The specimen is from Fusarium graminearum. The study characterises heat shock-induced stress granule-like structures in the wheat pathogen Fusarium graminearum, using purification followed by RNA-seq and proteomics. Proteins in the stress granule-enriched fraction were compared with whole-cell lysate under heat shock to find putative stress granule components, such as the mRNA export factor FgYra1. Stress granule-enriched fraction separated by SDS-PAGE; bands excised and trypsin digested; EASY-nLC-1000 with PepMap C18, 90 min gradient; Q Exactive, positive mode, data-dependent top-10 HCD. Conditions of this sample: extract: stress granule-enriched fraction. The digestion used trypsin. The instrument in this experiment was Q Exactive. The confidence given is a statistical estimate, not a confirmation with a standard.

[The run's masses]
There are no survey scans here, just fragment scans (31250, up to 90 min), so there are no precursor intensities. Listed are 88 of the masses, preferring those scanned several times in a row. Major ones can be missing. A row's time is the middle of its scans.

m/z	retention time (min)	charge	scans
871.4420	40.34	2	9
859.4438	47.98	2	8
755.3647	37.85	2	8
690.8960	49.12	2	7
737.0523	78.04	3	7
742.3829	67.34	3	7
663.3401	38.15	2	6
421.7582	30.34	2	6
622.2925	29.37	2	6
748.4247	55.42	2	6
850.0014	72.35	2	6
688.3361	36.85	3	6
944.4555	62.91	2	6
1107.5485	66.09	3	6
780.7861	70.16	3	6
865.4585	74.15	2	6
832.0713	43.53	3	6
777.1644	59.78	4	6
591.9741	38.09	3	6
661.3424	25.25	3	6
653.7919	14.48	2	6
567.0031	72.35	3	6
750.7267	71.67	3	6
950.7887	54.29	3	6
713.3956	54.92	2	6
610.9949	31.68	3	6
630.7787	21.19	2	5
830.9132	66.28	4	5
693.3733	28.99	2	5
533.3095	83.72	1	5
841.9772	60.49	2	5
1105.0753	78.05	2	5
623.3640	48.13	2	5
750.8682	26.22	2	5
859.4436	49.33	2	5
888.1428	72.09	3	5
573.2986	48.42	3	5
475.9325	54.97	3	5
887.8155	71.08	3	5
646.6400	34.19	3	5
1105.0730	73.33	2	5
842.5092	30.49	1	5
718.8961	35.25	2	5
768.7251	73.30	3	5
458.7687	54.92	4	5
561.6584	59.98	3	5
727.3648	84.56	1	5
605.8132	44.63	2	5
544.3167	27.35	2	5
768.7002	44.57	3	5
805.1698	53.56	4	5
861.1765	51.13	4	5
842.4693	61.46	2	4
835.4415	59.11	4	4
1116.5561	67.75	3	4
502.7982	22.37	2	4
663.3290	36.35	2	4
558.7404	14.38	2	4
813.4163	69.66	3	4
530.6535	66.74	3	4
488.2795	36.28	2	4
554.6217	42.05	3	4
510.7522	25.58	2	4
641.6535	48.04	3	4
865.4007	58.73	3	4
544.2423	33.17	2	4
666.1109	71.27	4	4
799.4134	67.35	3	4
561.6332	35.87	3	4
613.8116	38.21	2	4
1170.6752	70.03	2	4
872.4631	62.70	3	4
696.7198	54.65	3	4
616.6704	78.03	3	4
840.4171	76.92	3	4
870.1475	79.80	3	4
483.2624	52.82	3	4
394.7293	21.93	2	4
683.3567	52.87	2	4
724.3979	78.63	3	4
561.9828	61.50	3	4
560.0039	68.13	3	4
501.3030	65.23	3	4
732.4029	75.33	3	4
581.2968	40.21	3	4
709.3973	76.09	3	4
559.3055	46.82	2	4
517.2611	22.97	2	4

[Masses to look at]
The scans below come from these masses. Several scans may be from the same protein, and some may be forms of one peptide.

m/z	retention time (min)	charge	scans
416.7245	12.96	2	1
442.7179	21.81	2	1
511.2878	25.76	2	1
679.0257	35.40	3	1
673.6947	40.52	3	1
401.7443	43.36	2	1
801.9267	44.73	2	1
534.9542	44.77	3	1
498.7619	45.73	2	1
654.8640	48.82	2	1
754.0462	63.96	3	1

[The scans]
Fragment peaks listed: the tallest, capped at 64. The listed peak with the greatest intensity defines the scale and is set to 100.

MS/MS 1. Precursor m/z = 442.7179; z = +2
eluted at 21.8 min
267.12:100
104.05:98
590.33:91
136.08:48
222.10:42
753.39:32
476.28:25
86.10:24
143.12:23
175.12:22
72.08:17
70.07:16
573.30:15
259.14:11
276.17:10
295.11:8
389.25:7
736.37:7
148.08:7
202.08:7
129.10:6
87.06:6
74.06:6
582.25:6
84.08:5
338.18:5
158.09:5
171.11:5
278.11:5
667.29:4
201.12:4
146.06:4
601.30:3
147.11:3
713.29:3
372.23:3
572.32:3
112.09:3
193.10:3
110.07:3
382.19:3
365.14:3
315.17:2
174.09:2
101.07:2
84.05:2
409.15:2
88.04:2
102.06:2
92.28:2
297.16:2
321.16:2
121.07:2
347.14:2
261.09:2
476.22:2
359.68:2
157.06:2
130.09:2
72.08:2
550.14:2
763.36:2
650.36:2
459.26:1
Marked peaks: 175.12 -> y(1) +R; 276.17 -> y(2) +T; 389.25 -> y(3) +L; 476.28 -> y(4) +S; 590.33 -> y(5) +N; 753.39 -> y(6) +Y; 295.11 -> b(2) +MY; 409.15 -> b(3) +N; 158.09 -> y(1)-NH3; 259.14 -> y(2)-NH3; 372.23 -> y(3)-NH3; 459.26 -> y(4)-NH3; 572.32 -> y(5)-H2O; 573.30 -> y(5)-NH3; 736.37 -> y(6)-NH3; 267.12 -> a(2); 201.12 -> SL internal; 202.08 -> NS internal; 278.11 -> YN internal; 297.16 -> NSL-H2O internal; 315.17 -> NSL internal; 365.14 -> YNS internal; 74.06 -> immonium T; 86.10 -> immonium L/I; 87.06 -> immonium N; 104.05 -> immonium M; 112.09 -> immonium R-NH3; 136.08 -> immonium Y
First choice: MYNSLTR (99%)
Source protein: Signal peptidase subunit 3 (FUG_LOCUS104022, A0A4E9D583, Gibberella zeae)

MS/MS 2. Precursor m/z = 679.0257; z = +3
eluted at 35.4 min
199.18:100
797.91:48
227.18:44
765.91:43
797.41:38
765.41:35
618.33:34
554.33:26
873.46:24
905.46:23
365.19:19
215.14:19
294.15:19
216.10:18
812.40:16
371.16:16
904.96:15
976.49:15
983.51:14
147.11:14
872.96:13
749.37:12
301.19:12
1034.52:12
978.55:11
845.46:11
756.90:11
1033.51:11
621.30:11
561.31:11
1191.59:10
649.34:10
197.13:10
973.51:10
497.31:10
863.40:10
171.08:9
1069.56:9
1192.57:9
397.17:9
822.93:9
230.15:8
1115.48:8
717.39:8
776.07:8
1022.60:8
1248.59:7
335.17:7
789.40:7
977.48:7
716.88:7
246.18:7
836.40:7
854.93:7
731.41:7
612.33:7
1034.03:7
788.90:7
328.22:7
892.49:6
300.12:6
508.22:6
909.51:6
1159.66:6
Marked peaks: 147.11 -> y(1) +K; 294.15 -> y(2) +M[+15.9949]; 365.19 -> y(3) +A; 561.31 -> y(5) +PV; 618.33 -> y(6) +G; 731.41 -> y(7) +I; 845.46 -> y(8) +N; 973.51 -> y(9) +Q; 612.33 -> y(11)(2+) +HL; 797.41 -> y(15)(2+); 904.96 -> y(17)(2+) +TN; 227.18 -> b(2) +II; 328.22 -> b(3) +T; 230.15 -> y(2)-CH4SO; 301.19 -> y(3)-CH4SO; 497.31 -> y(5)-CH4SO; 554.33 -> y(6)-CH4SO; 909.51 -> y(9)-CH4SO; 1022.60 -> y(10)-CH4SO; 1069.56 -> y(10)-NH3; 1159.66 -> y(11)-CH4SO; 765.41 -> y(15)-CH4SO(2+); 788.90 -> y(15)-NH3(2+); 872.96 -> y(17)-CH4SO(2+); 199.18 -> a(2); 371.16 -> PSAD internal; 508.22 -> PSADH internal; 621.30 -> PSADHL internal; 765.91 -> y(15)-CH4SO(2+)+i; 789.40 -> y(15)-NH3(2+)+i; 797.91 -> y(15)(2+)+i; 873.46 -> y(17)-CH4SO(2+)+i; 905.46 -> y(17)(2+)+i
First choice: IITNPSADHLQNIGPVAM[+15.9949]K (99%)
Source protein: Signal peptidase subunit 3 (FUG_LOCUS104022, A0A4E9D583, Gibberella zeae)

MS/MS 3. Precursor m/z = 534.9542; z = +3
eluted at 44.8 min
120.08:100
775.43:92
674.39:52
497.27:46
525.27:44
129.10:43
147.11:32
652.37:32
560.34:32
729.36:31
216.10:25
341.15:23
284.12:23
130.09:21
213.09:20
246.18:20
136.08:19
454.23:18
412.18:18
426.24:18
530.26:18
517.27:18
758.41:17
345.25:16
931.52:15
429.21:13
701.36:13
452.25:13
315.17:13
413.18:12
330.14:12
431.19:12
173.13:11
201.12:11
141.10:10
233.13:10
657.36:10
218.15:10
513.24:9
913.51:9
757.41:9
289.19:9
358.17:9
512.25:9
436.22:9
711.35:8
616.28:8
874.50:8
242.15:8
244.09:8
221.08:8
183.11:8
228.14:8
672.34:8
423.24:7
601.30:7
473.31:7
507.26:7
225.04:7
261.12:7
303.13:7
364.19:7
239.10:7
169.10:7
Marked peaks: 147.11 -> y(1) +K; 246.18 -> y(2) +V; 345.25 -> y(3) +V; 173.13 -> y(3)(2+); 473.31 -> y(4) +Q; 560.34 -> y(5) +S; 674.39 -> y(6) +N; 775.43 -> y(7) +T; 874.50 -> y(8) +V; 931.52 -> y(9) +G; 169.10 -> b(2) +AP; 284.12 -> b(3) +D; 412.18 -> b(5) +AG; 525.27 -> b(6) +I; 672.34 -> b(7) +F; 729.36 -> b(8) +G; 129.10 -> y(1)-H2O; 130.09 -> y(1)-NH3; 657.36 -> y(6)-NH3; 757.41 -> y(7)-H2O; 758.41 -> y(7)-NH3; 913.51 -> y(9)-H2O; 507.26 -> b(6)-H2O; 711.35 -> b(8)-H2O; 141.10 -> a(2); 497.27 -> a(6); 701.36 -> a(8); 183.11 -> VT-H2O internal; 201.12 -> VT internal; 213.09 -> PD internal; 216.10 -> TN internal; 228.14 -> QV internal; 242.15 -> AGI internal; 244.09 -> DAG internal; 303.13 -> TNS internal; 315.17 -> VTN internal; 330.14 -> NSQ internal; 341.15 -> PDAG internal; 429.21 -> NSQV internal; 431.19 -> TNSQ internal; 454.23 -> PDAGI internal; 601.30 -> PDAGIF internal; 120.08 -> immonium F
First choice: APDAGIFGVTNSQVVK (99%)
Source protein: Signal peptidase subunit 3 (FUG_LOCUS104022, A0A4E9D583, Gibberella zeae)

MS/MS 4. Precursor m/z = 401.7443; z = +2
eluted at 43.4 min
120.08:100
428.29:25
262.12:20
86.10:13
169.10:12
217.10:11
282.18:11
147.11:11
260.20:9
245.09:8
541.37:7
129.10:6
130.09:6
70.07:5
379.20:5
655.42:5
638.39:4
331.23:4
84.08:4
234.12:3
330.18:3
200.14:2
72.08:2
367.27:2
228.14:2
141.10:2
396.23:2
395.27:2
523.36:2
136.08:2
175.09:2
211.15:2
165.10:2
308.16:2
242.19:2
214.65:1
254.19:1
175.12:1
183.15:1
Marked peaks: 147.11 -> y(1) +K; 260.20 -> y(2) +I; 331.23 -> y(3) +A; 428.29 -> y(4) +P; 214.65 -> y(4)(2+); 541.37 -> y(5) +L; 655.42 -> y(6) +N; 262.12 -> b(2) +FN; 129.10 -> y(1)-H2O; 130.09 -> y(1)-NH3; 242.19 -> y(2)-H2O; 638.39 -> y(6)-NH3; 245.09 -> b(2)-NH3; 234.12 -> a(2); 141.10 -> PA-CO internal; 169.10 -> PA internal; 183.15 -> LP-CO internal; 200.14 -> NL-CO internal; 211.15 -> LP internal; 228.14 -> NL internal; 282.18 -> LPA internal; 395.27 -> LPAI internal; 396.23 -> NLPA internal; 70.07 -> immonium P; 84.08 -> immonium K-NH3; 86.10 -> immonium L/I; 120.08 -> immonium F
First choice: FNLPAIK (99%)
Source protein: Signal peptidase subunit 3 (FUG_LOCUS104022, A0A4E9D583, Gibberella zeae)

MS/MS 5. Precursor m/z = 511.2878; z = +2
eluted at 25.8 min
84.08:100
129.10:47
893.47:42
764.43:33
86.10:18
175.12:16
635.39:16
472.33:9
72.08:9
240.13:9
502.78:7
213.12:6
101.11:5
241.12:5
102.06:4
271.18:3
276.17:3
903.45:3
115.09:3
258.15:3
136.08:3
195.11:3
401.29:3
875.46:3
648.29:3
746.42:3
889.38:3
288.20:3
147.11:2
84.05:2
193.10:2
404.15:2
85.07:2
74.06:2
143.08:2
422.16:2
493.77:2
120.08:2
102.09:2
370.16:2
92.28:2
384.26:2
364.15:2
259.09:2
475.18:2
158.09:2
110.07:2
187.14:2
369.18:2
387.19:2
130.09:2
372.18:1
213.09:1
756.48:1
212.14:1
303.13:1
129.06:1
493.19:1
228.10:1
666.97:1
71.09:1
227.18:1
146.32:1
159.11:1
Marked peaks: 175.12 -> y(1) +R; 288.20 -> y(2) +I; 401.29 -> y(3) +I; 472.33 -> y(4) +A; 635.39 -> y(5) +Y; 764.43 -> y(6) +E; 893.47 -> y(7) +E; 258.15 -> b(2) +KE; 387.19 -> b(3) +E; 158.09 -> y(1)-NH3; 271.18 -> y(2)-NH3; 384.26 -> y(3)-NH3; 746.42 -> y(6)-H2O; 875.46 -> y(7)-H2O; 240.13 -> b(2)-H2O; 241.12 -> b(2)-NH3; 369.18 -> b(3)-H2O; 370.16 -> b(3)-NH3; 101.11 -> a(1); 502.78 -> precursor-NH3(2+); 227.18 -> II internal; 259.09 -> EE internal; 364.15 -> EYA internal; 404.15 -> EEY-H2O internal; 422.16 -> EEY internal; 84.05 -> immonium E-H2O; 84.08 -> immonium K-NH3; 86.10 -> immonium L/I; 102.06 -> immonium E; 136.08 -> immonium Y
First choice: KEEYAIIR (99%)
Source protein: Signal peptidase subunit 3 (FUG_LOCUS104022, A0A4E9D583, Gibberella zeae)

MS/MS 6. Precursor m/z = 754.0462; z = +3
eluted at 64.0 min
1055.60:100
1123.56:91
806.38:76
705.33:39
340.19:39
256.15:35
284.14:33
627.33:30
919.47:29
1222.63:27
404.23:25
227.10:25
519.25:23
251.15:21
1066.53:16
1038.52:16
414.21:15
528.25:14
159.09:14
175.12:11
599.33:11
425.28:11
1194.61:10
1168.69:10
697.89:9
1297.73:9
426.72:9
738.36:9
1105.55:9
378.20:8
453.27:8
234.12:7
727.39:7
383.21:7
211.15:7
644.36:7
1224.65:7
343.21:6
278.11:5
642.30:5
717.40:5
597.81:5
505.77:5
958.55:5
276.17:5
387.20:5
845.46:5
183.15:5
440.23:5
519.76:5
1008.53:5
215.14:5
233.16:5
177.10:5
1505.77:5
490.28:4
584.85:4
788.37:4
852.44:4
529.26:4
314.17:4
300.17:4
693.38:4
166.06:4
Marked peaks: 175.12 -> y(1) +R; 276.17 -> y(2) +T; 404.23 -> y(3) +Q; 519.25 -> y(4) +D; 705.33 -> y(5) +W; 806.38 -> y(6) +T; 919.47 -> y(7) +L; 1066.53 -> y(8) +F; 1123.56 -> y(9) +G; 1222.63 -> y(10) +V; 1505.77 -> y(12) +PW; 251.15 -> b(2) +LH; 414.21 -> b(3) +Y; 627.33 -> b(5) +NV; 314.17 -> b(5)(2+); 378.20 -> b(6)(2+) +Q; 852.44 -> b(7) +P; 426.72 -> b(7)(2+); 1038.52 -> b(8) +W; 519.76 -> b(8)(2+); 1194.61 -> b(10) +VG; 597.81 -> b(10)(2+); 387.20 -> y(3)-NH3; 788.37 -> y(6)-H2O; 1105.55 -> y(9)-H2O; 738.36 -> b(6)-NH3; 599.33 -> a(5); 215.14 -> LT internal; 256.15 -> PW-CO internal; 278.11 -> YN internal; 284.14 -> PW internal; 383.21 -> PWV internal; 440.23 -> PWVG internal; 159.09 -> immonium W
First choice: LHYNVQPWVGFLTWDQTR (99%)
Source protein: Signal peptidase subunit 3 (FUG_LOCUS104022, A0A4E9D583, Gibberella zeae)
Probable co-eluting peptide: IPEIPLQNLFPAR (2+, m/z 754.44): 211.15 -> b(2); 340.19 -> b(3); 343.21 -> y(3); 453.27 -> b(4); 490.28 -> y(4); 717.40 -> y(6); 845.46 -> y(7); 958.55 -> y(8); 1055.60 -> y(9); 1168.69 -> y(10); 1297.73 -> y(11)

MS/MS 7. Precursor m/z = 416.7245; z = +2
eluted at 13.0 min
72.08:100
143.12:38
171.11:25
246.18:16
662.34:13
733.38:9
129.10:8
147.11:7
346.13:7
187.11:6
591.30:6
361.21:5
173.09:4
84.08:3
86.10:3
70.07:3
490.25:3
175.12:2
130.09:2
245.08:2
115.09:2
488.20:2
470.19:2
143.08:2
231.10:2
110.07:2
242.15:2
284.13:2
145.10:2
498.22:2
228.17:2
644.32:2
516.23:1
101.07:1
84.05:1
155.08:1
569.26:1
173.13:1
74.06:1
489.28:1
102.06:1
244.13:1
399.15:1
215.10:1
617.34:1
Marked peaks: 147.11 -> y(1) +K; 246.18 -> y(2) +V; 361.21 -> y(3) +D; 490.25 -> y(4) +E; 591.30 -> y(5) +T; 662.34 -> y(6) +A; 733.38 -> y(7) +A; 171.11 -> b(2) +VA; 242.15 -> b(3) +A; 129.10 -> y(1)-H2O; 130.09 -> y(1)-NH3; 228.17 -> y(2)-H2O; 644.32 -> y(6)-H2O; 569.26 -> b(6)-H2O; 143.12 -> a(2); 115.09 -> AA-CO internal; 143.08 -> AA internal; 145.10 -> AT-CO internal; 155.08 -> AT-H2O internal; 173.09 -> AT internal; 187.11 -> DV-CO internal; 215.10 -> DV internal; 231.10 -> TE internal; 244.13 -> AAT internal; 245.08 -> ED internal; 346.13 -> TED internal; 72.08 -> immonium V; 74.06 -> immonium T; 84.05 -> immonium E-H2O; 84.08 -> immonium K-NH3; 102.06 -> immonium E
First choice: VAATEDVK (99%)
Source protein: Signal peptidase subunit 3 (FUG_LOCUS104022, A0A4E9D583, Gibberella zeae)

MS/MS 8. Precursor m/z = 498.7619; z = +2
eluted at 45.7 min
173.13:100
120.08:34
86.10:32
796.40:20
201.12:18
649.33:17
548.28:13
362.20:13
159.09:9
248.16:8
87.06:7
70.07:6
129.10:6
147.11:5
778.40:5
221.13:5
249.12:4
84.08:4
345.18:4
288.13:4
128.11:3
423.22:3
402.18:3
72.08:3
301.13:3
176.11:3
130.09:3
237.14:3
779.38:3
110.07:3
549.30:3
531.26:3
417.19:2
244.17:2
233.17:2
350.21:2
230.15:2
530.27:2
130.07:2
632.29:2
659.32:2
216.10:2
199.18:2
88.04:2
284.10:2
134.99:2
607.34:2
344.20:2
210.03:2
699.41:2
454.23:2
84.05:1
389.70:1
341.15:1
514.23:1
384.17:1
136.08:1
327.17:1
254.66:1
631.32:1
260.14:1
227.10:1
Marked peaks: 147.11 -> y(1) +K; 248.16 -> y(2) +T; 362.20 -> y(3) +N; 548.28 -> y(4) +W; 649.33 -> y(5) +T; 796.40 -> y(6) +F; 201.12 -> b(2) +SL; 129.10 -> y(1)-H2O; 130.09 -> y(1)-NH3; 230.15 -> y(2)-H2O; 344.20 -> y(3)-H2O; 345.18 -> y(3)-NH3; 530.27 -> y(4)-H2O; 531.26 -> y(4)-NH3; 631.32 -> y(5)-H2O; 778.40 -> y(6)-H2O; 779.38 -> y(6)-NH3; 389.70 -> y(6)-H2O(2+); 173.13 -> a(2); 216.10 -> NT internal; 221.13 -> FT-CO internal; 249.12 -> FT internal; 260.14 -> TW-CO internal; 288.13 -> TW internal; 301.13 -> WN internal; 384.17 -> TWN-H2O internal; 402.18 -> TWN internal; 84.08 -> immonium K-NH3; 86.10 -> immonium L/I; 87.06 -> immonium N; 120.08 -> immonium F; 159.09 -> immonium W
First choice: SLFTWNTK (99%)
Source protein: Signal peptidase subunit 3 (FUG_LOCUS104022, A0A4E9D583, Gibberella zeae)

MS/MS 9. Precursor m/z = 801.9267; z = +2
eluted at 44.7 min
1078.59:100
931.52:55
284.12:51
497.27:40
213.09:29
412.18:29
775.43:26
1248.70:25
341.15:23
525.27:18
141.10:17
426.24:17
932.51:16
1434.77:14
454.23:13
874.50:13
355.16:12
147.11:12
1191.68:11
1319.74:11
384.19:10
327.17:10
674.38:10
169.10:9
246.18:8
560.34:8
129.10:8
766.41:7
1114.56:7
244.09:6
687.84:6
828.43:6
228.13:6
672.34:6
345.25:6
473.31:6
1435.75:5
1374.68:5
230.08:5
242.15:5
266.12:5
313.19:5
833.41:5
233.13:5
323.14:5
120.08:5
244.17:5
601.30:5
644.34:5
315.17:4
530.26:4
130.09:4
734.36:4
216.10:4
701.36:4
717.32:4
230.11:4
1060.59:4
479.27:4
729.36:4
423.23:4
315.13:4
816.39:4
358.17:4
Same neutral mass as scan 3, at another charge and at about the same time. The peaks in common include scan 3's y(2), y(3), y(4), y(5), y(6), y(7), y(8) and y(9).
Marked peaks: 147.11 -> y(1) +K; 246.18 -> y(2) +V; 345.25 -> y(3) +V; 473.31 -> y(4) +Q; 560.34 -> y(5) +S; 674.38 -> y(6) +N; 775.43 -> y(7) +T; 874.50 -> y(8) +V; 931.52 -> y(9) +G; 1078.59 -> y(10) +F; 1191.68 -> y(11) +I; 1248.70 -> y(12) +G; 1319.74 -> y(13) +A; 1434.77 -> y(14) +D; 766.41 -> y(15)(2+) +P; 169.10 -> b(2) +AP; 284.12 -> b(3) +D; 355.16 -> b(4) +A; 412.18 -> b(5) +G; 525.27 -> b(6) +I; 672.34 -> b(7) +F; 729.36 -> b(8) +G; 828.43 -> b(9) +V; 129.10 -> y(1)-H2O; 130.09 -> y(1)-NH3; 1060.59 -> y(10)-H2O; 266.12 -> b(3)-H2O; 141.10 -> a(2); 327.17 -> a(4); 384.19 -> a(5); 497.27 -> a(6); 644.34 -> a(7); 213.09 -> PD internal; 216.10 -> TN internal; 228.13 -> QV internal; 242.15 -> AGI internal; 244.09 -> DAG internal; 315.17 -> VTN internal; 341.15 -> PDAG internal; 454.23 -> PDAGI internal; 601.30 -> PDAGIF internal; 120.08 -> immonium F
First choice: APDAGIFGVTNSQVVK (99%)
Source protein: Signal peptidase subunit 3 (FUG_LOCUS104022, A0A4E9D583, Gibberella zeae)

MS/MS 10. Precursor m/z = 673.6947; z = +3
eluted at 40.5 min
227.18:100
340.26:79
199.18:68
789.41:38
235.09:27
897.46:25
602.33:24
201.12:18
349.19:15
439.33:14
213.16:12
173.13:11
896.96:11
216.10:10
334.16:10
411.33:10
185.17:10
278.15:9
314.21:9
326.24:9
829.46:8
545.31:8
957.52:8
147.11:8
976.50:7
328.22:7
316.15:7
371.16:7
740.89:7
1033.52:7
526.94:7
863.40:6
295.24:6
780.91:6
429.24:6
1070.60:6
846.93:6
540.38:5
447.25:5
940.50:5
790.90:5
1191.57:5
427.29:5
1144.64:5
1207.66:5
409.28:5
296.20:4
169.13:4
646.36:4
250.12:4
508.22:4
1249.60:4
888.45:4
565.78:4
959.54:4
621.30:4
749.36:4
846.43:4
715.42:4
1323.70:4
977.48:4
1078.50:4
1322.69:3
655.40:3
Relative to scan 2, the neutral mass is about 15.99 Da lighter. Recurring here: scan 2's b(2), b(3) and y(1). Shifted by that mass: that scan's y(2) to 278.15, y(3) to 349.19, y(5) to 545.31, y(6) to 602.33, y(7) to 715.42.
Marked peaks: 147.11 -> y(1) +K; 278.15 -> y(2) +M; 349.19 -> y(3) +A; 545.31 -> y(5) +PV; 602.33 -> y(6) +G; 715.42 -> y(7) +I; 829.46 -> y(8) +N; 957.52 -> y(9) +Q; 1070.60 -> y(10) +L; 1207.66 -> y(11) +H; 1322.69 -> y(12) +D; 740.89 -> y(14)(2+) +SA; 789.41 -> y(15)(2+) +P; 846.43 -> y(16)(2+) +N; 896.96 -> y(17)(2+) +T; 227.18 -> b(2) +II; 328.22 -> b(3) +T; 940.50 -> y(9)-NH3; 780.91 -> y(15)-NH3(2+); 888.45 -> y(17)-NH3(2+); 199.18 -> a(2); 216.10 -> TN internal; 371.16 -> PSAD internal; 508.22 -> PSADH internal; 621.30 -> PSADHL internal; 846.93 -> y(16)(2+)+i; 1323.70 -> y(12)+i
First choice: IITNPSADHLQNIGPVAMK (99%)
Source protein: Signal peptidase subunit 3 (FUG_LOCUS104022, A0A4E9D583, Gibberella zeae)

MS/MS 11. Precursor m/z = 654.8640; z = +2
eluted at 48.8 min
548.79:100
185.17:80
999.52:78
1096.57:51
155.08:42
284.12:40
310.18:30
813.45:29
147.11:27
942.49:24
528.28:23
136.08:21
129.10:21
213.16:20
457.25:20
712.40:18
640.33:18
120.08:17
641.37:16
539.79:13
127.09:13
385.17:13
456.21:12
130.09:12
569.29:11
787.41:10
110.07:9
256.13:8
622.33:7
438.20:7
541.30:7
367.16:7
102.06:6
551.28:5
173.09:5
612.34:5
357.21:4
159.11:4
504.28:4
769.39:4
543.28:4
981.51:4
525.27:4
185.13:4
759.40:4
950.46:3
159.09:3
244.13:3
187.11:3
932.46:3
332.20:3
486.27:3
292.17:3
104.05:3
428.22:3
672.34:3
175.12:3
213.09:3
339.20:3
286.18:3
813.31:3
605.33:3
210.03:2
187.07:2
Marked peaks: 147.11 -> y(1) +K; 310.18 -> y(2) +Y; 457.25 -> y(3) +F; 528.28 -> y(4) +A; 641.37 -> y(5) +L; 712.40 -> y(6) +A; 813.45 -> y(7) +T; 942.49 -> y(8) +E; 999.52 -> y(9) +G; 1096.57 -> y(10) +P; 548.79 -> y(10)(2+); 605.33 -> y(11)(2+) +L; 213.16 -> b(2) +VL; 129.10 -> y(1)-H2O; 130.09 -> y(1)-NH3; 292.17 -> y(2)-H2O; 981.51 -> y(9)-H2O; 539.79 -> y(10)-H2O(2+); 185.17 -> a(2); 127.09 -> PG-CO internal; 155.08 -> PG internal; 173.09 -> TA internal; 185.13 -> AL internal; 187.07 -> GE internal; 284.12 -> PGE internal; 286.18 -> TAL internal; 332.20 -> LAF internal; 357.21 -> TALA internal; 385.17 -> PGET internal; 456.21 -> PGETA internal; 569.29 -> PGETAL internal; 102.06 -> immonium E; 120.08 -> immonium F; 136.08 -> immonium Y
First choice: VLPGETALAFYK (99%)
Source protein: Cytochrome c oxidase assembly protein COX11 (FUG_LOCUS474733, A0A4U9FAP7, Gibberella zeae)

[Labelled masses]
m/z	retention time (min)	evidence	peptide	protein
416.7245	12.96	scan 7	VAATEDVK	Signal peptidase subunit 3 (A0A4E9D583)
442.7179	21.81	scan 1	MYNSLTR	Signal peptidase subunit 3 (A0A4E9D583)
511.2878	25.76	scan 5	KEEYAIIR	Signal peptidase subunit 3 (A0A4E9D583)
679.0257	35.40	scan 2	IITNPSADHLQNIGPVAM[+15.9949]K	Signal peptidase subunit 3 (A0A4E9D583)
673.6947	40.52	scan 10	IITNPSADHLQNIGPVAMK	Signal peptidase subunit 3 (A0A4E9D583)
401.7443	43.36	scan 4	FNLPAIK	Signal peptidase subunit 3 (A0A4E9D583)
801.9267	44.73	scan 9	APDAGIFGVTNSQVVK	Signal peptidase subunit 3 (A0A4E9D583)
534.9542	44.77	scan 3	APDAGIFGVTNSQVVK	Signal peptidase subunit 3 (A0A4E9D583)
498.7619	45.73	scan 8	SLFTWNTK	Signal peptidase subunit 3 (A0A4E9D583)
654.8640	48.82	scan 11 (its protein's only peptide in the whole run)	VLPGETALAFYK	Cytochrome c oxidase assembly protein COX11 (A0A4U9FAP7) (rests on one peptide)
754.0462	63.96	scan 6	LHYNVQPWVGFLTWDQTR	Signal peptidase subunit 3 (A0A4E9D583)

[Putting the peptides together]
- Scans 1, 2, 3, 4, 5, 6, 7, 8, 9 and 10: 8 peptides of Signal peptidase subunit 3 (FUG_LOCUS104022, A0A4E9D583, Gibberella zeae). These scans cover residues 1-7, 36-51, 61-68, 77-84, 110-128, 164-171, 174-191 and 207-213 of its 223 residues.